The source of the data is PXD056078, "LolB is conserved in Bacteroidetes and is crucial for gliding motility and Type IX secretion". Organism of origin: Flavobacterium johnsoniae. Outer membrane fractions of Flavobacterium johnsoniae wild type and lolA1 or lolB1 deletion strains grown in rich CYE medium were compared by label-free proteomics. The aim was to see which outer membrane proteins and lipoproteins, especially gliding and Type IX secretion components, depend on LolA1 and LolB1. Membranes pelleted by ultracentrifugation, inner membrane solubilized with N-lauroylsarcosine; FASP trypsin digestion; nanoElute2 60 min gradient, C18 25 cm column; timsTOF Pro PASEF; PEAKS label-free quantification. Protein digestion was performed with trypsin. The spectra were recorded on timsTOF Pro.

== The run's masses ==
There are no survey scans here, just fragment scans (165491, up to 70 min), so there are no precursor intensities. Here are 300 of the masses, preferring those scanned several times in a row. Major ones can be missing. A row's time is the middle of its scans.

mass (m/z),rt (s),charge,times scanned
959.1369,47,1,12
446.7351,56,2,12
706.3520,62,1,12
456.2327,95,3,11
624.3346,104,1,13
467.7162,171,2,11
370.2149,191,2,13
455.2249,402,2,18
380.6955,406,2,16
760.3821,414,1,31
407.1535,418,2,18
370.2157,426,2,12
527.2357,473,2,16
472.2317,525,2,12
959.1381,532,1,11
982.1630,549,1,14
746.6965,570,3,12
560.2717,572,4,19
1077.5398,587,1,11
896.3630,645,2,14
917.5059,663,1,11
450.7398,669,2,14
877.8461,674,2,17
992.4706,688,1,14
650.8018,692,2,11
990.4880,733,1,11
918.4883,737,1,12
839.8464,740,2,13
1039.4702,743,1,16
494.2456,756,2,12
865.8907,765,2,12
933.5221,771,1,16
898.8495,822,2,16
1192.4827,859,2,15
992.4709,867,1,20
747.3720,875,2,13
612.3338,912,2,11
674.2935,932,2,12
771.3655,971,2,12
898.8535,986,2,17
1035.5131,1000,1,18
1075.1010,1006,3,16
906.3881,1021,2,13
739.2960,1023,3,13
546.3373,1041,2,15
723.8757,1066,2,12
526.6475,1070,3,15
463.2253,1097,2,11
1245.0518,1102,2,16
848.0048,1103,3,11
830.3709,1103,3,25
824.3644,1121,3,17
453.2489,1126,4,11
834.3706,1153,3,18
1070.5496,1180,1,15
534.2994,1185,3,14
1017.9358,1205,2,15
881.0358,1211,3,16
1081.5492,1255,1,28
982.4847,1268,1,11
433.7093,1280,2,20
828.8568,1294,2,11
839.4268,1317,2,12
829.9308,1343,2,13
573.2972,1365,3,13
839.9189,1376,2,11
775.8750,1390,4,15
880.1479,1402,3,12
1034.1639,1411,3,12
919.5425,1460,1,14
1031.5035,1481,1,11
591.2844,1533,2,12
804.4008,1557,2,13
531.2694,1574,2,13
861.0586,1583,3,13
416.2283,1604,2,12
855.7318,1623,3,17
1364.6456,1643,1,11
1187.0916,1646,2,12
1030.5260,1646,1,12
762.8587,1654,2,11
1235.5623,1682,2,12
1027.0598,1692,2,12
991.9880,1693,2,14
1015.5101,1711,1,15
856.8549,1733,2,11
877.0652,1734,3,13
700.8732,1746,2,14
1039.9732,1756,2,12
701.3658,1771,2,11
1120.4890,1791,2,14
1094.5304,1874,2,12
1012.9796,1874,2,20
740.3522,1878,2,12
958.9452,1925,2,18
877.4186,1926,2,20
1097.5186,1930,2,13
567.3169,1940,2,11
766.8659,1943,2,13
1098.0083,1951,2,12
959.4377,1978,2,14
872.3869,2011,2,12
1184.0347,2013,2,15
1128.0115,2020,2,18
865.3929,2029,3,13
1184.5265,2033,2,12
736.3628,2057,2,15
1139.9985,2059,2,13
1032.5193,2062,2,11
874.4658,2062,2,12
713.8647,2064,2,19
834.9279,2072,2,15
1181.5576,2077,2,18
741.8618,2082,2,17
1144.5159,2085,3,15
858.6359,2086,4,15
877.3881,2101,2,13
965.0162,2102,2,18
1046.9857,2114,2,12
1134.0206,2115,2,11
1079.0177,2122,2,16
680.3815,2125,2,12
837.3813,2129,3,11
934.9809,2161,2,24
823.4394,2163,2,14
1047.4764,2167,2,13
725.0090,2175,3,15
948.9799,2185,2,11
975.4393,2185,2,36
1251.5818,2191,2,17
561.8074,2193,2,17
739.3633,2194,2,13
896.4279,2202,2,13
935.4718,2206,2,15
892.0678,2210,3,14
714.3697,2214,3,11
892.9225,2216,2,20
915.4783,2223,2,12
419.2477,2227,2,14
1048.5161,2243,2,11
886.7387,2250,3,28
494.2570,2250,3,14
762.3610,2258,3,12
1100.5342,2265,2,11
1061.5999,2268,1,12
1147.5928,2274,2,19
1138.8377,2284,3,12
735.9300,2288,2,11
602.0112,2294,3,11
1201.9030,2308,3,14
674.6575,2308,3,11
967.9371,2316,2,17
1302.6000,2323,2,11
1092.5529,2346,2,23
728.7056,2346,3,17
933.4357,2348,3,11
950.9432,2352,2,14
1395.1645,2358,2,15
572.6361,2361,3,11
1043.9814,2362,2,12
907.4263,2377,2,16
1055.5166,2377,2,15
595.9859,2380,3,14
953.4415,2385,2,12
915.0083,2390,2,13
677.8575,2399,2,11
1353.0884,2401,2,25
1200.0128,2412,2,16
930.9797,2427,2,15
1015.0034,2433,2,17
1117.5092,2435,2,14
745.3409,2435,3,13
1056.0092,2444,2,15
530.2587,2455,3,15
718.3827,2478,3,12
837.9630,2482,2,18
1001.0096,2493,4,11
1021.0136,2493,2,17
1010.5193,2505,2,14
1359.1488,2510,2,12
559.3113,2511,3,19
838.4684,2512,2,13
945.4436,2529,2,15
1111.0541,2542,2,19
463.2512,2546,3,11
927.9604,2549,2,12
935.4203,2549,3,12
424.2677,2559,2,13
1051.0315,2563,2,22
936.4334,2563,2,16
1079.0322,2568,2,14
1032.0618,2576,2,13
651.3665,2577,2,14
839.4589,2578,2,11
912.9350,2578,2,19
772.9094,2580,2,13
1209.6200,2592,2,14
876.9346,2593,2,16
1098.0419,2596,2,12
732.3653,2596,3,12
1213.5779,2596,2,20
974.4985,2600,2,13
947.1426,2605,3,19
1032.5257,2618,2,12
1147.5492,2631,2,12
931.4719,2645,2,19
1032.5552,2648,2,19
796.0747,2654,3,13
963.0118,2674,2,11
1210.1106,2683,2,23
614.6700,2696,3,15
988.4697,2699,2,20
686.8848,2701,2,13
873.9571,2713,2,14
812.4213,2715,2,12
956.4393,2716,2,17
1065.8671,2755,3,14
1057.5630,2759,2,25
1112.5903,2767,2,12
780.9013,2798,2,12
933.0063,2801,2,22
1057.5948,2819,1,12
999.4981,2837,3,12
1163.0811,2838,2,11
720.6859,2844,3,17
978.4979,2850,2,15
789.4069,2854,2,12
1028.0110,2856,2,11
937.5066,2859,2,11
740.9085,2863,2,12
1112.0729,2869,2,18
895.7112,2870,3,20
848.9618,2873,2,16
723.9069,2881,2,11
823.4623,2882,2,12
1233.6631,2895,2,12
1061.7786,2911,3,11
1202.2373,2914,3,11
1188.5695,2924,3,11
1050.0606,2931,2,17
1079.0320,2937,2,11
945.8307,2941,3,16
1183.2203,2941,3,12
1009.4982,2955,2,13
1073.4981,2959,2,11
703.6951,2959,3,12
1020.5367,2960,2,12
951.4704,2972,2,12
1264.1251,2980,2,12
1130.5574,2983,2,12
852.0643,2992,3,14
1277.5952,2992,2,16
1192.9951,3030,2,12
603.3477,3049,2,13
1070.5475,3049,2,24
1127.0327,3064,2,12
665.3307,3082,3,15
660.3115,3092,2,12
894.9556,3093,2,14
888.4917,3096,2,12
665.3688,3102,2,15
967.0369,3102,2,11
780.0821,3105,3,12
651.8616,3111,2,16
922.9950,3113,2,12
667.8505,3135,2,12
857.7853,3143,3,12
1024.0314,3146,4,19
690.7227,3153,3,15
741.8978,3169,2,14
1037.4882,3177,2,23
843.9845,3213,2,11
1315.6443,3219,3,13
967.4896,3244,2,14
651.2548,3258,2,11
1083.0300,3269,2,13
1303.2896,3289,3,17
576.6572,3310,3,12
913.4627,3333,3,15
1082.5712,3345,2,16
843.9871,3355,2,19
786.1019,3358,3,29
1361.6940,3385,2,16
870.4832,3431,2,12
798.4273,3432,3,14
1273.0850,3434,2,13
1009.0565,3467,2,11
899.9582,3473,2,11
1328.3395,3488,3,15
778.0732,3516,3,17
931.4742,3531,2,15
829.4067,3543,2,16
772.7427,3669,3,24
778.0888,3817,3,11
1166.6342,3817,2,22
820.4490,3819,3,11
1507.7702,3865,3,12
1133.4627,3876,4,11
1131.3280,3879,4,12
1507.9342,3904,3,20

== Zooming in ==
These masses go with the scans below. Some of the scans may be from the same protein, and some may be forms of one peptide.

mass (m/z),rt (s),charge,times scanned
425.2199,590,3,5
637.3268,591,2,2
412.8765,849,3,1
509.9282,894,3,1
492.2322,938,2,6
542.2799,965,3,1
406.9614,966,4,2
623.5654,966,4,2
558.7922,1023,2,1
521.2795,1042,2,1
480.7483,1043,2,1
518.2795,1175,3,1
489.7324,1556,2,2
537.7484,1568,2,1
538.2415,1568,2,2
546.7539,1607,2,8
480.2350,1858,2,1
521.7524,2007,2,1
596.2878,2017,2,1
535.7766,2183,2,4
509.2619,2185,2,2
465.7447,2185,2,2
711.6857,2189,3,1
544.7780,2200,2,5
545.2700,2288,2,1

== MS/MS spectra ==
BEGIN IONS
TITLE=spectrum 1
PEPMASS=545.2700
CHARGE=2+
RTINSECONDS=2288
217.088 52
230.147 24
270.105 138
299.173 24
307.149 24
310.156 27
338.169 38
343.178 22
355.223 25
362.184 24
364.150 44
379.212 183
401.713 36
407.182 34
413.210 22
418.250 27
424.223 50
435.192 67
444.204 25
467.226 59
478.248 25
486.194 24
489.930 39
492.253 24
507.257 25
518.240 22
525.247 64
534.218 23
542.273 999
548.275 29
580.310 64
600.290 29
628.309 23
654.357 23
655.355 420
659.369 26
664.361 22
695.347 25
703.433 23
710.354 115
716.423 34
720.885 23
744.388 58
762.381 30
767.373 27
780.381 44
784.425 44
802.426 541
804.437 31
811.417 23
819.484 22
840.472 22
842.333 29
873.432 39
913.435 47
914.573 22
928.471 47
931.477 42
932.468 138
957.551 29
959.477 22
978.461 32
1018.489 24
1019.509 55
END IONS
Candidates, best first:
1. ASQ(+0.98)FIYFGR (almost certain)
Protein: Uncharacterized protein (SAMN05444388_11023, A0A1M5SJM9)
Interpreted peaks: 270.105 b3-18, 362.184 y3-17, 364.150 internal-SQ(+0.98)F, 379.212 y3, 401.713 y6^2, 424.223 internal-FIY, 435.192 b4, 525.247 y4-17, 542.273 y4, 548.275 b5, 655.355 y5, 802.426 y6, 931.477 y7, 1018.489 y8

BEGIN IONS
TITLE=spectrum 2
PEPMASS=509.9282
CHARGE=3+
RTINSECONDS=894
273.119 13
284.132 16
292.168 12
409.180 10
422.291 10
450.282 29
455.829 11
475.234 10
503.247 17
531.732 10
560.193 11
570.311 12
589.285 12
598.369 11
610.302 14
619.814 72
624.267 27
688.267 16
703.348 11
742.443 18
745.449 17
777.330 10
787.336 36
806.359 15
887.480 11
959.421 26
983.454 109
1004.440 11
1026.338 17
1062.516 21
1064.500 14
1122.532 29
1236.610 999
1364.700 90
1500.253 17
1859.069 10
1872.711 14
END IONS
Candidates, best first:
1. YKPRPVYGYNDR (almost certain)
Protein: Uncharacterized protein (SAMN05444388_11023, A0A1M5SJM9)
Interpreted peaks: 273.119 y2-17, 284.132 y4^2, 292.168 b2, 450.282 internal-PRPV, 610.302 y10-17^2, 619.814 b10^2, 624.267 y5, 787.336 y6, 887.480 b7-17, 983.454 y8, 1122.532 y9-17, 1236.610 y10, 1364.700 y11

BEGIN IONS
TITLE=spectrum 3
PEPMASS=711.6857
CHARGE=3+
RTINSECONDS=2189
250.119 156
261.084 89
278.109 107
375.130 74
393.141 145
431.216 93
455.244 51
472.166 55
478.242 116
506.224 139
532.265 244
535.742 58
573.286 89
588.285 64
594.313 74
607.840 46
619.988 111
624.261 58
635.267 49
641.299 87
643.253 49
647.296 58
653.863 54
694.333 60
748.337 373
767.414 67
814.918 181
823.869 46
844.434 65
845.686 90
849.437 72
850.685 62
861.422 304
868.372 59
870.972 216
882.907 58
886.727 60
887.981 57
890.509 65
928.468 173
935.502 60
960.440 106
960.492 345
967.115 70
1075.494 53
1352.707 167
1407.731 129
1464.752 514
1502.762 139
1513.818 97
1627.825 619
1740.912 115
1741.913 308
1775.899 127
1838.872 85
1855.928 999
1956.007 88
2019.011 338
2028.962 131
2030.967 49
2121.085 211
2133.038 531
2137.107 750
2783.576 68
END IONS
Candidates, best first:
1. NYDLYGGYKVVLTDYHGR (almost certain)
Protein: Uncharacterized protein (SAMN05444388_11023, A0A1M5SJM9)
Interpreted peaks: 250.119 a2, 261.084 b2-17, 278.109 b2, 375.130 b3-18, 393.141 b3, 431.216 y7^2, 506.224 b4, 532.265 y4, 647.296 y5, 748.337 y6, 861.422 y7, 870.972 y15^2, 928.468 y16^2, 960.492 y8, 1407.731 y12, 1464.752 y13, 1627.825 y14, 1740.912 y15, 1855.928 y16, 2019.011 y17, 2133.038 p

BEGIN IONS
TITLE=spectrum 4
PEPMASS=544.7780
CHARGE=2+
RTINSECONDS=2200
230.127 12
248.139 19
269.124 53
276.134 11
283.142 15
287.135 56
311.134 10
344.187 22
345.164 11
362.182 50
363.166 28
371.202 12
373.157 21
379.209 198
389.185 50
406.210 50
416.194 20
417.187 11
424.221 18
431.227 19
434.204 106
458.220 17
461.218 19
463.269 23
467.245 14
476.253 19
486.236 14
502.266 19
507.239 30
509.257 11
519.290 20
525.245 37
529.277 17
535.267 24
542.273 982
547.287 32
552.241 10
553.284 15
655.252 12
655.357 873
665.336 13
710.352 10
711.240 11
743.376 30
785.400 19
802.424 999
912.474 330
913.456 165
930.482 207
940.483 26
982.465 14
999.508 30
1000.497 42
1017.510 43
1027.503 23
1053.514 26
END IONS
Against scan 1, this peptide measures about 0.98 Da lighter. Shared peaks include scan 1's y3, y4, y5 and y6. Shifted by that mass: that scan's b4 to 434.204, b5 to 547.287, y7 to 930.482, y8 to 1017.510.
Candidates, best first:
1. ASQFIYFGR (almost certain)
Protein: Uncharacterized protein (SAMN05444388_11023, A0A1M5SJM9)
Interpreted peaks: 248.139 internal-QF-28, 269.124 b3-18, 276.134 internal-QF, 287.135 b3, 362.182 y3-17, 363.166 internal-SQF, 379.209 y3, 406.210 a4, 416.194 b4-18, 424.221 internal-FIY, 434.204 b4, 476.253 internal-SQFI, 509.257 y8^2, 519.290 a5, 525.245 y4-17, 529.277 b5-18, 542.273 y4, 547.287 b5, 655.357 y5, 710.352 b6, 785.400 y6-17, 802.424 y6, 913.456 y7-17, 930.482 y7, 999.508 y8-18, 1000.497 y8-17, 1017.510 y8

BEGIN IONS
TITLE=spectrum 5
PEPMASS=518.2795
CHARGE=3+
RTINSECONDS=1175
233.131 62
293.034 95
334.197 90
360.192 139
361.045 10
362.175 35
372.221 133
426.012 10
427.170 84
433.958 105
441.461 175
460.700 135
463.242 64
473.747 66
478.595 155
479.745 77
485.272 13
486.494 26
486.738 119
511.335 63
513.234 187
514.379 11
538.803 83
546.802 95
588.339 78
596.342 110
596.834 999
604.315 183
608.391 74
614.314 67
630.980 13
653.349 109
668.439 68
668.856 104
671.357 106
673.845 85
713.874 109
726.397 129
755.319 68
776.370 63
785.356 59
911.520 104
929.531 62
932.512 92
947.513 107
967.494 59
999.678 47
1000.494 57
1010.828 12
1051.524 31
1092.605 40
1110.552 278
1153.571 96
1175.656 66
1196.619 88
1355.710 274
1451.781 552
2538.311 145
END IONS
Candidates, best first:
1. TPYVYFDRHKVK (highly likely)
Protein: Uncharacterized protein (SAMN05444388_11023, A0A1M5SJM9)
Interpreted peaks: 360.192 internal-PYV, 362.175 b3, 511.335 y4, 513.234 b8-17^2, 546.802 y8^2, 596.342 y9^2, 668.856 y10-18^2, 726.397 y11^2, 785.356 internal-PYVYFD, 911.520 y7-18, 929.531 y7, 1092.605 y8, 1451.781 y11

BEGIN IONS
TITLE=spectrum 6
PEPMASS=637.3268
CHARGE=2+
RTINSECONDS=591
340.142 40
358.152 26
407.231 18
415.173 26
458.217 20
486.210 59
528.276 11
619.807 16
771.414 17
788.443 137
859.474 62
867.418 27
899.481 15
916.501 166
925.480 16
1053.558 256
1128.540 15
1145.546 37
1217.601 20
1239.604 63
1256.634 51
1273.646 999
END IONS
Candidates, best first:
1. GYHGAPQRPYK (almost certain)
Protein: Uncharacterized protein (SAMN05444388_11023, A0A1M5SJM9)
Interpreted peaks: 340.142 b3-18, 358.152 b3, 407.231 y3, 415.173 b4, 458.217 a5, 486.210 b5, 771.414 y6-17, 788.443 y6, 859.474 y7, 867.418 b8, 899.481 y8-17, 916.501 y8, 1053.558 y9, 1273.646 p

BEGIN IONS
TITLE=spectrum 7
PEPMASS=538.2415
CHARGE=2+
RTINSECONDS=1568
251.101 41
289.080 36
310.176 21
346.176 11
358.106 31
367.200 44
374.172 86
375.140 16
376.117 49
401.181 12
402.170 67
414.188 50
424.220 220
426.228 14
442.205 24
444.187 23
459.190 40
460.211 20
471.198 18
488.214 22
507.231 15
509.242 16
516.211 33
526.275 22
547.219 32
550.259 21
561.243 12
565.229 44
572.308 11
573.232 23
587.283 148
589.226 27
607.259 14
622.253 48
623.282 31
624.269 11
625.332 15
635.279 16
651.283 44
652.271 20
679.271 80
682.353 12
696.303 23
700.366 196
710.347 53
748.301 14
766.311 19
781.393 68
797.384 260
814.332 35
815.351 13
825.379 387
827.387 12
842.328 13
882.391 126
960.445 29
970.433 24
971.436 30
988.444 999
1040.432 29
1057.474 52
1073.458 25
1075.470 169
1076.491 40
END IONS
Candidates, best first:
1. N(-17.03)YDLYGGYK (more likely than not)
Protein: Uncharacterized protein (SAMN05444388_11023, A0A1M5SJM9), if the peptide is right
Interpreted peaks: 310.176 y2, 358.106 b3-18, 367.200 y3, 376.117 b3, 424.220 y4, 587.283 y5, 624.269 a5, 652.271 b5, 700.366 y6, 748.301 b7-18, 766.311 b7, 797.384 y7-18, 960.445 y8-18

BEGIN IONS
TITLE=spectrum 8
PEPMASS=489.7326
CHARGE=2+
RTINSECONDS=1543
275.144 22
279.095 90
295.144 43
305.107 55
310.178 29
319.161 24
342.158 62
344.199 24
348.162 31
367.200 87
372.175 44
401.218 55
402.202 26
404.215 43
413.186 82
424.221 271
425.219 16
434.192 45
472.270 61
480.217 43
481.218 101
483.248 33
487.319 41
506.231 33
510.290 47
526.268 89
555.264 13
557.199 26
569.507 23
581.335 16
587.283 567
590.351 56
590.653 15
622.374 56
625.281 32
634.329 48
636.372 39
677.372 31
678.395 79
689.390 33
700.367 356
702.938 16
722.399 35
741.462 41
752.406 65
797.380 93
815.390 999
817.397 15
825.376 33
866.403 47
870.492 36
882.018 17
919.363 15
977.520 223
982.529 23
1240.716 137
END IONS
Candidates, best first:
1. YDLYGGYK (almost certain)
Protein: Uncharacterized protein (SAMN05444388_11023, A0A1M5SJM9)
Interpreted peaks: 279.095 b2, 310.178 y2, 367.200 y3, 424.221 y4, 481.218 p-17^2, 587.283 y5, 700.367 y6, 797.380 y7-18, 815.390 y7

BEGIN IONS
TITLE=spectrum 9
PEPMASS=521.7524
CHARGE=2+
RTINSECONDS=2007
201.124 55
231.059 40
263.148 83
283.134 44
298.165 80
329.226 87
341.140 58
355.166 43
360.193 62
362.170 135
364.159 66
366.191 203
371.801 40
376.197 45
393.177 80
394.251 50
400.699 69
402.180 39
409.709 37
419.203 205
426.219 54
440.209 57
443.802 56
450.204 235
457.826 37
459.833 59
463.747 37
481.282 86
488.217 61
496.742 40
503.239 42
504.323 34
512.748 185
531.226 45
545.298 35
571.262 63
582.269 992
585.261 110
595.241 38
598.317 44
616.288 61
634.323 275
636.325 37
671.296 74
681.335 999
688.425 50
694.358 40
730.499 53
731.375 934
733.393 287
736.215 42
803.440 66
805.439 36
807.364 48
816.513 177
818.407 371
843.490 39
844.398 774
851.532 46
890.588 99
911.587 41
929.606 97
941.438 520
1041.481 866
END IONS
Compared with scan 5, the neutral mass is about 510.33 Da lighter. The peaks in common include that scan's b3. Shifted by that mass: scan 5's y7 to 419.203 (y3 here), y8 to 582.269 (y4 here).
Candidates, best first:
1. TPYVYFD(-18.01)R (highly likely)
Protein: Uncharacterized protein (SAMN05444388_11023, A0A1M5SJM9)
Interpreted peaks: 360.193 internal-PYV, 362.170 b3, 402.180 y3-17, 419.203 y3, 512.748 p-18^2, 582.269 y4, 681.335 y5, 844.398 y6

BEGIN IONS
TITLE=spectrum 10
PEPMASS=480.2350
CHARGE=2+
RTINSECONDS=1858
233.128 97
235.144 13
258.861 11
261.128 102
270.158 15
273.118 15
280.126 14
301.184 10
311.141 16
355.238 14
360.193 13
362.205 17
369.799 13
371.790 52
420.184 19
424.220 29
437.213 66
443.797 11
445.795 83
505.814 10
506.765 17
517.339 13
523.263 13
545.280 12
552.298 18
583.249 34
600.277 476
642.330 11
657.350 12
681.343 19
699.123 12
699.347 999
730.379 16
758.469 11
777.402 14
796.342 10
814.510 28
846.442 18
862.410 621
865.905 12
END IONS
Candidates, best first:
1. PYVYFDR (highly likely)
Protein: Uncharacterized protein (SAMN05444388_11023, A0A1M5SJM9)
Interpreted peaks: 233.128 a2, 261.128 b2, 273.118 y2-17, 311.141 internal-YF, 360.193 b3, 420.184 y3-17, 437.213 y3, 523.263 b4, 583.249 y4-17, 600.277 y4, 681.343 y5-18, 699.347 y5, 862.410 y6

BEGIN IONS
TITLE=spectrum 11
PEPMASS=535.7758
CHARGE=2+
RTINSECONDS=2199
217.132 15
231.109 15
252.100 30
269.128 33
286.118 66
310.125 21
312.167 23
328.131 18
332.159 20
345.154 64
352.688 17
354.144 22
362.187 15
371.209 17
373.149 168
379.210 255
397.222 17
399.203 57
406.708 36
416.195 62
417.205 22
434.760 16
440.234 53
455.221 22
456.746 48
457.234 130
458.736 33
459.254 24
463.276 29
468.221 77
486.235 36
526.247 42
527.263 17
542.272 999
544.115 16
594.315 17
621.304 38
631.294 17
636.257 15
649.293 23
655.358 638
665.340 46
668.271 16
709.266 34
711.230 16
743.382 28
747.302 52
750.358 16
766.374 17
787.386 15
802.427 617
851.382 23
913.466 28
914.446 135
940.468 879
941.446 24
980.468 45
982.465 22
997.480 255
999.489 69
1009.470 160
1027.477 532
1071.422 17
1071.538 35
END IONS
Relative to scan 4, this peptide measures about 18.00 Da lighter. Recurring here: that scan's y3, y4, y5 and y6. Moved by the same mass: that scan's b3 to 269.128, b4 to 416.195.
Candidates, best first:
1. AS(-18.01)QFIYFGR (highly likely)
Protein: Uncharacterized protein (SAMN05444388_11023, A0A1M5SJM9)
Interpreted peaks: 252.100 b3-17, 269.128 b3, 345.154 internal-S(-18.01)QF, 362.187 y3-17, 379.210 y3, 416.195 b4, 457.234 y7-17^2, 527.263 p-17^2, 542.272 y4, 655.358 y5, 802.427 y6, 913.466 y7-17

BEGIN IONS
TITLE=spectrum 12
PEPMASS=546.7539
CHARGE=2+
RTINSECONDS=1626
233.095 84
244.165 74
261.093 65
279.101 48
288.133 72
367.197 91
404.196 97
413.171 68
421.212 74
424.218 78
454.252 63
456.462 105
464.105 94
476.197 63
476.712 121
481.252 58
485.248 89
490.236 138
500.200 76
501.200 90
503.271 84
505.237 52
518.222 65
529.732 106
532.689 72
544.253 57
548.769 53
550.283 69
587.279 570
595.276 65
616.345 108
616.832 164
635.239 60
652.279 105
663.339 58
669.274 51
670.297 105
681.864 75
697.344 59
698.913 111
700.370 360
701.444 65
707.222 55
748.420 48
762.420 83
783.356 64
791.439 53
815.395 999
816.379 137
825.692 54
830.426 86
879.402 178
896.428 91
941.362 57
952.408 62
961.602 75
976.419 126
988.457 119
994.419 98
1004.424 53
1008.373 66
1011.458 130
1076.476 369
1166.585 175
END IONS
Against scan 8, the neutral mass is about 114.04 Da heavier. The peaks in common include scan 8's y3, y4, y5, y6 and y7.
Candidates, best first:
1. NYDLYGGYK (almost certain)
Protein: Uncharacterized protein (SAMN05444388_11023, A0A1M5SJM9)
Interpreted peaks: 367.197 y3, 424.218 y4, 587.279 y5, 700.370 y6, 815.395 y7

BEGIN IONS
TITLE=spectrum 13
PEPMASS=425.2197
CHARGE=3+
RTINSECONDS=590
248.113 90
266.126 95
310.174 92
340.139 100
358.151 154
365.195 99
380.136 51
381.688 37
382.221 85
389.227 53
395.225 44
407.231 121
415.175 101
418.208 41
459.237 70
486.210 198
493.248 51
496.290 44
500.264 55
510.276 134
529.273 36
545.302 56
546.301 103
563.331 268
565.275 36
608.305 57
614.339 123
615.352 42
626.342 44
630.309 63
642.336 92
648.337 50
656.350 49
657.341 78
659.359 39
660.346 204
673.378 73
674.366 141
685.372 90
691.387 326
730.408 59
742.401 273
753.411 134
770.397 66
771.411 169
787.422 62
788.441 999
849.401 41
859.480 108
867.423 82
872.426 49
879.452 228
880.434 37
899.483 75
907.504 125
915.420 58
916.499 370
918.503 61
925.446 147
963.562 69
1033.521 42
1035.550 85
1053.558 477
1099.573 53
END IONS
Same neutral mass as scan 6, in a different charge state and at about the same time. Shared peaks include that scan's b4, b5, b8, y3, y6, y7, y8 and y9.
Candidates, best first:
1. GYHGAPQRPYK (almost certain)
Protein: Uncharacterized protein (SAMN05444388_11023, A0A1M5SJM9)
Interpreted peaks: 266.126 internal-HGA, 310.174 y2, 340.139 b3-18, 358.151 b3, 382.221 internal-PQR, 407.231 y3, 415.175 b4, 486.210 b5, 546.301 y4-17, 563.331 y4, 642.336 internal-PQRPY, 674.366 y5-17, 691.387 y5, 771.411 y6-17, 788.441 y6, 859.480 y7, 867.423 b8, 916.499 y8, 1053.558 y9

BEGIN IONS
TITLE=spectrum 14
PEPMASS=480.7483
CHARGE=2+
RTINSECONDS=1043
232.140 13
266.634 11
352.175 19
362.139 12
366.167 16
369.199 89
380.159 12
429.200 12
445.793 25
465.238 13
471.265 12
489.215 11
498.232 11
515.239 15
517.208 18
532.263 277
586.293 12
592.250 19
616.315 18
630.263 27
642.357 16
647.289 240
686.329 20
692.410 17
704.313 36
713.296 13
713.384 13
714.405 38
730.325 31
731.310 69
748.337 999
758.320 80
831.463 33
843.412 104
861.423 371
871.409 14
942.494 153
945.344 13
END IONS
Against scan 3, the neutral mass is about 1172.55 Da lighter. The peaks in common include scan 3's y4, y5, y6 and y7.
Candidates, best first:
1. VLTDYHGR (almost certain)
Protein: Uncharacterized protein (SAMN05444388_11023, A0A1M5SJM9)
Interpreted peaks: 232.140 y2, 266.634 y4^2, 352.175 y3-17, 369.199 y3, 515.239 y4-17, 532.263 y4, 630.263 y5-17, 647.289 y5, 730.325 y6-18, 731.310 y6-17, 748.337 y6, 843.412 y7-18, 861.423 y7

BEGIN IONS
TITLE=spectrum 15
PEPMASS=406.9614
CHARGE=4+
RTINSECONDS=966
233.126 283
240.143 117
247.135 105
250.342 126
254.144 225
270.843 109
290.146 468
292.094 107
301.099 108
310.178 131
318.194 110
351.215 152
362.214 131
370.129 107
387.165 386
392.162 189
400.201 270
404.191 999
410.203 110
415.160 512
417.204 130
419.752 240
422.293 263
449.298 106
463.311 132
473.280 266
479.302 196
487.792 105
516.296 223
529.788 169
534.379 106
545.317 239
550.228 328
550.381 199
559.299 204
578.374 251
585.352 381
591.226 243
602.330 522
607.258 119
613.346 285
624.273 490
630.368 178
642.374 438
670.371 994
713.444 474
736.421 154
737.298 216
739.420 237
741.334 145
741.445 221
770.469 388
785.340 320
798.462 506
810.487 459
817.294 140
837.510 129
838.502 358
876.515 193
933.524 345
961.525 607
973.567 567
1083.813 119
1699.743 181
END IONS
Candidates, best first:
1. PYKPRPVYGYNDR (almost certain)
Protein: Uncharacterized protein (SAMN05444388_11023, A0A1M5SJM9)
Interpreted peaks: 233.126 a2, 290.146 y2, 351.215 internal-PRP, 387.165 y3-17, 404.191 y3, 419.752 b7^2, 516.296 internal-RPVY, 529.788 b9^2, 545.317 internal-YKPR, 550.228 y4-17, 602.330 b10-18^2, 607.258 y5-17, 613.346 internal-PRPVY, 624.273 y5, 642.374 b5, 670.371 internal-PRPVYG, 739.420 b6, 838.502 b7

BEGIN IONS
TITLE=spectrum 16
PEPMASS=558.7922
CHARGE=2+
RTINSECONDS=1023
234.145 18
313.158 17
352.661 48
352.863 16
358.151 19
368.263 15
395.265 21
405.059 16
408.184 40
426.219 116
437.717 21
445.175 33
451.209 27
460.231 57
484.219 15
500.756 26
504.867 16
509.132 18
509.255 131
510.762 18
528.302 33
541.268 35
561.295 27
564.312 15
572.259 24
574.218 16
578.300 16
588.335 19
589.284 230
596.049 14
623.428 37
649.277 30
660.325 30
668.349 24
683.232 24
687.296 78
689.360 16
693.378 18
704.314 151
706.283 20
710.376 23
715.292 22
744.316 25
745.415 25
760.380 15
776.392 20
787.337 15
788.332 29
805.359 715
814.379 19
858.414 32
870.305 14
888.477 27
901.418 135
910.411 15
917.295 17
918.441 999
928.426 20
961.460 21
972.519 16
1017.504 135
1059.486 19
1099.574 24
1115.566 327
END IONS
Candidates, best first:
1. VVLTDYH(+57.02)GR (more likely than not)
Protein: Uncharacterized protein (SAMN05444388_11023, A0A1M5SJM9), if the peptide is right
Interpreted peaks: 352.661 y5^2, 358.151 internal-YH(+57.02), 395.265 b4-18, 426.219 y3, 451.209 y7-17^2, 509.255 y8^2, 528.302 b5, 572.259 y4-17, 589.284 y4, 687.296 y5-17, 704.314 y5, 787.337 y6-18, 788.332 y6-17, 805.359 y6, 901.418 y7-17, 918.441 y7, 1017.504 y8

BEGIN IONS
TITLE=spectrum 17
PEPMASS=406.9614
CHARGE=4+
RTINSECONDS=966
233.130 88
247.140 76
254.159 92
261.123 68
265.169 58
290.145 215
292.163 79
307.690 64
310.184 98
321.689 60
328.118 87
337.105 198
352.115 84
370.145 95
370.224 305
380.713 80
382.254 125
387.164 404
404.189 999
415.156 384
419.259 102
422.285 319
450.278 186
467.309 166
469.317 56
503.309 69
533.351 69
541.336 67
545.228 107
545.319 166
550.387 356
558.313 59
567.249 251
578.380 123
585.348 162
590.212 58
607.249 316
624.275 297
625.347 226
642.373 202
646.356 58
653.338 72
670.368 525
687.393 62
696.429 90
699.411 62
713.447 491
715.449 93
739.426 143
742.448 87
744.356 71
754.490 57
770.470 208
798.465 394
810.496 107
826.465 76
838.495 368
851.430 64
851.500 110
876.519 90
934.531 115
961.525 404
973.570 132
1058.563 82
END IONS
The same precursor as scan 15 and at about the same time. Recurring here: scan 15's b5, b6, b7, y2, y3 and y5.
Candidates, best first:
1. PYKPRPVYGYNDR (almost certain)
Protein: Uncharacterized protein (SAMN05444388_11023, A0A1M5SJM9)
Interpreted peaks: 233.130 a2, 261.123 b2, 290.145 y2, 321.689 b5^2, 382.254 internal-KPR, 387.164 y3-17, 404.189 y3, 545.319 internal-YKPR, 567.249 y4, 607.249 y5-17, 624.275 y5, 625.347 b5-17, 642.373 b5, 670.368 internal-PRPVYG, 739.426 b6, 810.496 a7, 838.495 b7, 1058.563 b9

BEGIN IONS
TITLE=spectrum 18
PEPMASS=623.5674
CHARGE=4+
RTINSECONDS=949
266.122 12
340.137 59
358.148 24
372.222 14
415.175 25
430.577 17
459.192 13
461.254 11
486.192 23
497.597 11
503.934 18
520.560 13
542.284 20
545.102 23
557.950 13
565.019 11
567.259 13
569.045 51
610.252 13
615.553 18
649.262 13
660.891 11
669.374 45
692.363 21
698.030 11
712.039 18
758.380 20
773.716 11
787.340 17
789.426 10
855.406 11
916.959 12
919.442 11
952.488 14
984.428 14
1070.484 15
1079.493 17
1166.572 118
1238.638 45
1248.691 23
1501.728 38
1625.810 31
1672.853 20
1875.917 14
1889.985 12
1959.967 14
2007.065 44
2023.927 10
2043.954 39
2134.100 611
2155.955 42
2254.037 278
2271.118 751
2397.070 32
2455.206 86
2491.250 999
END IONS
Compared with scan 6, the neutral mass is about 1217.60 Da heavier. The peaks in common include scan 6's b3 and b4. Shifted by that mass: that scan's y8 to 2134.100 (y18 here), y9 to 2271.118 (y19 here).
Candidates, best first:
1. GYHGAPQRPYKPRPVYGYNDR (highly likely)
Protein: Uncharacterized protein (SAMN05444388_11023, A0A1M5SJM9)
Interpreted peaks: 340.137 b3-18, 358.148 b3, 415.175 b4, 542.284 y13^3, 567.259 y4, 712.039 y18^3, 787.340 y6, 2134.100 y18, 2271.118 y19, 2491.250 p

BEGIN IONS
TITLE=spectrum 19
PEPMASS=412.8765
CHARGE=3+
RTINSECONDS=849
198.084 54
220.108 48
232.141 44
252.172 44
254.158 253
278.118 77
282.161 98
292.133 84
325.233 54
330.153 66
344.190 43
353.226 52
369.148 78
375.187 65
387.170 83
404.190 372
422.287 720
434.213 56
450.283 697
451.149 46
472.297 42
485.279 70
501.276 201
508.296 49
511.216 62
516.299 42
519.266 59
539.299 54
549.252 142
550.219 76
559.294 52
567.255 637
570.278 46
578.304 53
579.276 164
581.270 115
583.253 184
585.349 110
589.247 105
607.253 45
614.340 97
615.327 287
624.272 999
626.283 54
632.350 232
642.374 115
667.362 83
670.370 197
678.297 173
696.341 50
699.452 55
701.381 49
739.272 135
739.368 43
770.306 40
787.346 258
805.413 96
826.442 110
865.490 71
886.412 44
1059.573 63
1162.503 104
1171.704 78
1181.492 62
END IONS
Against scan 15, this peptide measures about 388.21 Da lighter. The peaks in common include scan 15's y3 and y5. Shifted by that mass: that scan's b5 to 254.158 (b2 here), b7 to 450.283 (b4 here).
Candidates, best first:
1. PRPVYGYNDR (almost certain)
Protein: Uncharacterized protein (SAMN05444388_11023, A0A1M5SJM9)
Interpreted peaks: 254.158 b2, 387.170 y3-17, 404.190 y3, 422.287 a4, 450.283 b4, 549.252 y4-18, 550.219 y4-17, 567.255 y4, 570.278 y9^2, 607.253 y5-17, 624.272 y5, 642.374 a6, 670.370 b6, 770.306 y6-17, 787.346 y6, 886.412 y7

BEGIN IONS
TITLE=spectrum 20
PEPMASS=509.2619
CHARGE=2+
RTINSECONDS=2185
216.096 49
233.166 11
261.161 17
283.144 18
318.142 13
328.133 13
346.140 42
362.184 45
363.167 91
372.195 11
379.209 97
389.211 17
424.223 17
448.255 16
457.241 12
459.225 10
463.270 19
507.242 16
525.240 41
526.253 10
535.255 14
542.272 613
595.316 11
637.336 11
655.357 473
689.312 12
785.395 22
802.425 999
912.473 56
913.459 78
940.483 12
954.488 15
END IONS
Compared with scan 4, the neutral mass is about 71.03 Da lighter. The peaks in common include that scan's y3, y4, y5 and y6. Shifted by that mass: that scan's b3 to 216.096 (b2 here), b4 to 363.167 (b3 here).
Candidates, best first:
1. SQFIYFGR (almost certain)
Protein: Uncharacterized protein (SAMN05444388_11023, A0A1M5SJM9)
Interpreted peaks: 216.096 b2, 233.166 internal-FI-28, 261.161 internal-FI, 346.140 b3-17, 362.184 y3-17, 363.167 b3, 379.209 y3, 424.223 internal-FIY, 459.225 b4-17, 542.272 y4, 655.357 y5, 785.395 y6-17, 802.425 y6, 913.459 y7-17

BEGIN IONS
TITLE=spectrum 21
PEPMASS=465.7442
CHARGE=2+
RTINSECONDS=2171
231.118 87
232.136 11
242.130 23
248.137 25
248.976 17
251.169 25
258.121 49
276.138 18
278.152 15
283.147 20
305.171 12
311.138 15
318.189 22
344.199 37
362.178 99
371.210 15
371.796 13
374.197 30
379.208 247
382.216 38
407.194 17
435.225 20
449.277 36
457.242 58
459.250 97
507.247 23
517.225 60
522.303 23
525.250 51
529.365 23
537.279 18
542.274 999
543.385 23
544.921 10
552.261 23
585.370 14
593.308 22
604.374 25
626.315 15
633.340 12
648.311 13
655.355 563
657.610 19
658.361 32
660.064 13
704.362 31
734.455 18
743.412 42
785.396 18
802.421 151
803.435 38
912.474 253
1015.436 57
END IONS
Against scan 20, this peptide measures about 87.04 Da lighter. The peaks in common include scan 20's y3, y4, y5 and y6. Moved by the same mass: scan 20's b3 to 276.138 (b2 here).
Candidates, best first:
1. QFIYFGR (almost certain)
Protein: Uncharacterized protein (SAMN05444388_11023, A0A1M5SJM9)
Interpreted peaks: 232.136 y2, 248.137 a2, 258.121 b2-18, 276.138 b2, 311.138 internal-YF, 362.178 y3-17, 371.210 b3-18, 379.208 y3, 525.250 y4-17, 542.274 y4, 655.355 y5, 785.396 y6-17, 802.421 y6

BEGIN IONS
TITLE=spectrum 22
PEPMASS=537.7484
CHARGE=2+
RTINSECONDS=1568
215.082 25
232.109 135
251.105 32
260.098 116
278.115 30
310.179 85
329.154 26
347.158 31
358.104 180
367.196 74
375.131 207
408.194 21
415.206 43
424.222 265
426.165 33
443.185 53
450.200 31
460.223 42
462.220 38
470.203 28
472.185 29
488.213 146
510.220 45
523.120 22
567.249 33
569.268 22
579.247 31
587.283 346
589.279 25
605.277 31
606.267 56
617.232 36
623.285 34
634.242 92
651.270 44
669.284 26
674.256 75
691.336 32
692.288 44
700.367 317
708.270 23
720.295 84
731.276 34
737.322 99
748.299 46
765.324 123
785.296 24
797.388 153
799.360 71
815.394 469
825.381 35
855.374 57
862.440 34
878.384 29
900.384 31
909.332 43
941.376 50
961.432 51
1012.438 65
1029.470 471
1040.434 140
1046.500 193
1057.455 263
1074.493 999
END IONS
Candidates, best first:
1. NYD(-18.01)LYGGYK (about even)
Protein: Uncharacterized protein (SAMN05444388_11023, A0A1M5SJM9), if the peptide is right
Interpreted peaks: 260.098 b2-18, 278.115 b2, 310.179 y2, 358.104 b3-17, 367.196 y3, 375.131 b3, 424.222 y4, 460.223 a4, 470.203 b4-18, 488.213 b4, 587.283 y5, 623.285 a5, 634.242 b5-17, 651.270 b5, 700.367 y6, 748.299 b7-17, 765.324 b7, 797.388 y7, 1074.493 p

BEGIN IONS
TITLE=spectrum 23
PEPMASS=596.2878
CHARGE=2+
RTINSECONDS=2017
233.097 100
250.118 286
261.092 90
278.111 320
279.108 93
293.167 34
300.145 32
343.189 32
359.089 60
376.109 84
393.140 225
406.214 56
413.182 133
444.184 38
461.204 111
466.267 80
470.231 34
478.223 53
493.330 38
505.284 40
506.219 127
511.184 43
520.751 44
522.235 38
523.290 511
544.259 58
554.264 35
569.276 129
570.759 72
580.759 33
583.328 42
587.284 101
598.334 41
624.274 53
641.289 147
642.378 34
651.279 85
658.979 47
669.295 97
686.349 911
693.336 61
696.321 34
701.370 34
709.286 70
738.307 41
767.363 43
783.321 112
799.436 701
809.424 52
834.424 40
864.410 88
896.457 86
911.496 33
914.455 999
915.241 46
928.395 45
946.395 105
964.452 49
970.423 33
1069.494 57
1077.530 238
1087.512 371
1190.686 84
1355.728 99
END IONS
Compared with scan 12, this peptide measures about 99.07 Da heavier. Shifted by that mass: scan 12's y3 to 466.267 (y4 here), y4 to 523.290 (y5 here), y5 to 686.349 (y6 here), y6 to 799.436 (y7 here), y7 to 914.455 (y8 here).
Candidates, best first:
1. NYDLYGGYKV (almost certain)
Protein: Uncharacterized protein (SAMN05444388_11023, A0A1M5SJM9)
Interpreted peaks: 250.118 a2, 261.092 b2-17, 278.111 b2, 376.109 b3-17, 393.140 b3, 466.267 y4, 506.219 b4, 523.290 y5, 587.284 p-18^2, 641.289 a5, 651.279 b5-18, 669.295 b5, 686.349 y6, 709.286 b6-17, 783.321 b7, 799.436 y7, 896.457 y8-18, 914.455 y8, 928.395 b8-18, 946.395 b8, 1077.530 y9

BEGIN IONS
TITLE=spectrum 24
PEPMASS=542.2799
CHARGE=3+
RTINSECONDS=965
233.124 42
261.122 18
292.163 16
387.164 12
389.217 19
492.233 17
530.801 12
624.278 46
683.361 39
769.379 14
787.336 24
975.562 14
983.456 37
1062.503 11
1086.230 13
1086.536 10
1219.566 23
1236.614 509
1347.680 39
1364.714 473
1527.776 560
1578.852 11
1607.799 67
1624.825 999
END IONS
Relative to scan 2, this peptide measures about 97.06 Da heavier. The peaks in common include that scan's y5, y6, y8, y10 and y11. Shifted by that mass: scan 2's b2 to 389.217 (b3 here).
Candidates, best first:
1. PYKPRPVYGYNDR (almost certain)
Protein: Uncharacterized protein (SAMN05444388_11023, A0A1M5SJM9)
Interpreted peaks: 233.124 a2, 261.122 b2, 387.164 y3-17, 389.217 b3, 492.233 y8^2, 624.278 y5, 787.336 y6, 983.456 y8, 1219.566 y10-17, 1236.614 y10, 1347.680 y11-17, 1364.714 y11, 1527.776 y12, 1624.825 p

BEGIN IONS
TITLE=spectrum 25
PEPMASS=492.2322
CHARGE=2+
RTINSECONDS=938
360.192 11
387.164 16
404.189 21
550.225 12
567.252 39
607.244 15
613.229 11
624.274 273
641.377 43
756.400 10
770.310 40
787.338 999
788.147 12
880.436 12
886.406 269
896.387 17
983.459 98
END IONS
Against scan 19, the neutral mass is about 253.16 Da lighter. Shared peaks include that scan's y3, y4, y5, y6 and y7.
Candidates, best first:
1. PVYGYNDR (almost certain)
Protein: Uncharacterized protein (SAMN05444388_11023, A0A1M5SJM9)
Interpreted peaks: 360.192 b3, 387.164 y3-17, 404.189 y3, 550.225 y4-17, 567.252 y4, 607.244 y5-17, 624.274 y5, 770.310 y6-17, 787.338 y6, 886.406 y7, 983.459 p

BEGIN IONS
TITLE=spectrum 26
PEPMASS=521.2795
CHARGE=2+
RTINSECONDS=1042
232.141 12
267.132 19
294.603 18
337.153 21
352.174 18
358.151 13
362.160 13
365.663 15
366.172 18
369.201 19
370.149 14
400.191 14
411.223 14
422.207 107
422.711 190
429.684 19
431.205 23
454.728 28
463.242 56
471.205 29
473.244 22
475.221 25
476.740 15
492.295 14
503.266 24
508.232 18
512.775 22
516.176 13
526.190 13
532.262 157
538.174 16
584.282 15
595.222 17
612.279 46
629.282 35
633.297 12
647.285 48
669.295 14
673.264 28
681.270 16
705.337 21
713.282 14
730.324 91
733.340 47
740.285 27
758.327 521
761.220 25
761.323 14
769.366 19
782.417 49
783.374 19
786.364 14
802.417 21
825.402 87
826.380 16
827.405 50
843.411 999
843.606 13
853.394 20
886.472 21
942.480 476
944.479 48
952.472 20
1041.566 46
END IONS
Relative to scan 14, this peptide measures about 81.06 Da heavier. Shared peaks include scan 14's y2, y3, y4 and y5. Shifted by that mass: scan 14's y7 to 942.480 (y8 here).
Candidates, best first:
1. VVLT(-18.01)DYHGR (highly likely)
2. VVLTD(-18.01)YHGR (less likely)
These differ only in where the modification sits.
Protein: Uncharacterized protein (SAMN05444388_11023, A0A1M5SJM9)
Interpreted peaks for the leading candidate: 232.141 y2, 352.174 y3-17, 358.151 internal-YHG, 365.663 y6^2, 369.201 y3, 411.223 internal-VLT(-18.01)D, 422.207 y7^2, 475.221 internal-LT(-18.01)DY, 532.262 y4, 629.282 y5-18, 647.285 y5, 730.324 y6, 825.402 y7-18, 826.380 y7-17, 843.411 y7, 942.480 y8

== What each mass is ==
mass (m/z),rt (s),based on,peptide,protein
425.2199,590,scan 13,GYHGAPQRPYK,Uncharacterized protein (A0A1M5SJM9)
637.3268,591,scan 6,GYHGAPQRPYK,Uncharacterized protein (A0A1M5SJM9)
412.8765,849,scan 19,PRPVYGYNDR,Uncharacterized protein (A0A1M5SJM9)
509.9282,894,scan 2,YKPRPVYGYNDR,Uncharacterized protein (A0A1M5SJM9)
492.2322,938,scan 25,PVYGYNDR,Uncharacterized protein (A0A1M5SJM9)
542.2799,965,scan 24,PYKPRPVYGYNDR,Uncharacterized protein (A0A1M5SJM9)
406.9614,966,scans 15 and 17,PYKPRPVYGYNDR,Uncharacterized protein (A0A1M5SJM9)
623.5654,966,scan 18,GYHGAPQRPYKPRPVYGYNDR,Uncharacterized protein (A0A1M5SJM9)
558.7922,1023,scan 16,VVLTDYH(+57.02)GR (uncertain),"Uncharacterized protein (A0A1M5SJM9), if the peptide is right"
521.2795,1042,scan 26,VVLT(-18.01)DYHGR (site uncertain),Uncharacterized protein (A0A1M5SJM9)
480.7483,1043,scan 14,VLTDYHGR,Uncharacterized protein (A0A1M5SJM9)
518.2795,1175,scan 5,TPYVYFDRHKVK,Uncharacterized protein (A0A1M5SJM9)
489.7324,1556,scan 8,YDLYGGYK,Uncharacterized protein (A0A1M5SJM9)
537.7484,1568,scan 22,NYD(-18.01)LYGGYK (only a guess),"Uncharacterized protein (A0A1M5SJM9), if the peptide is right"
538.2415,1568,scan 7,N(-17.03)YDLYGGYK (uncertain),"Uncharacterized protein (A0A1M5SJM9), if the peptide is right"
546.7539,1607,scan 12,NYDLYGGYK,Uncharacterized protein (A0A1M5SJM9)
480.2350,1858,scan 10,PYVYFDR,Uncharacterized protein (A0A1M5SJM9)
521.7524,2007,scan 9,TPYVYFD(-18.01)R,Uncharacterized protein (A0A1M5SJM9)
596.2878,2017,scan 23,NYDLYGGYKV,Uncharacterized protein (A0A1M5SJM9)
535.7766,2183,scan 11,AS(-18.01)QFIYFGR,Uncharacterized protein (A0A1M5SJM9)
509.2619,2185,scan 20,SQFIYFGR,Uncharacterized protein (A0A1M5SJM9)
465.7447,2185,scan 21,QFIYFGR,Uncharacterized protein (A0A1M5SJM9)
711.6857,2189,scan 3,NYDLYGGYKVVLTDYHGR,Uncharacterized protein (A0A1M5SJM9)
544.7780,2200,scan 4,ASQFIYFGR,Uncharacterized protein (A0A1M5SJM9)
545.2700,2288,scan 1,ASQ(+0.98)FIYFGR,Uncharacterized protein (A0A1M5SJM9)

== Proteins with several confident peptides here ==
- Scans 1, 2, 3, 4, 5, 6, 8, 9, 10, 11, 12, 13, 14, 15, 17, 18, 19, 20, 21, 23, 24, 25 and 26: 18 peptides of Uncharacterized protein (SAMN05444388_11023, A0A1M5SJM9). These scans cover residues 59-67, 82-111 and 115-135 of its 170 residues. Scans 7, 16 and 22 may belong here too.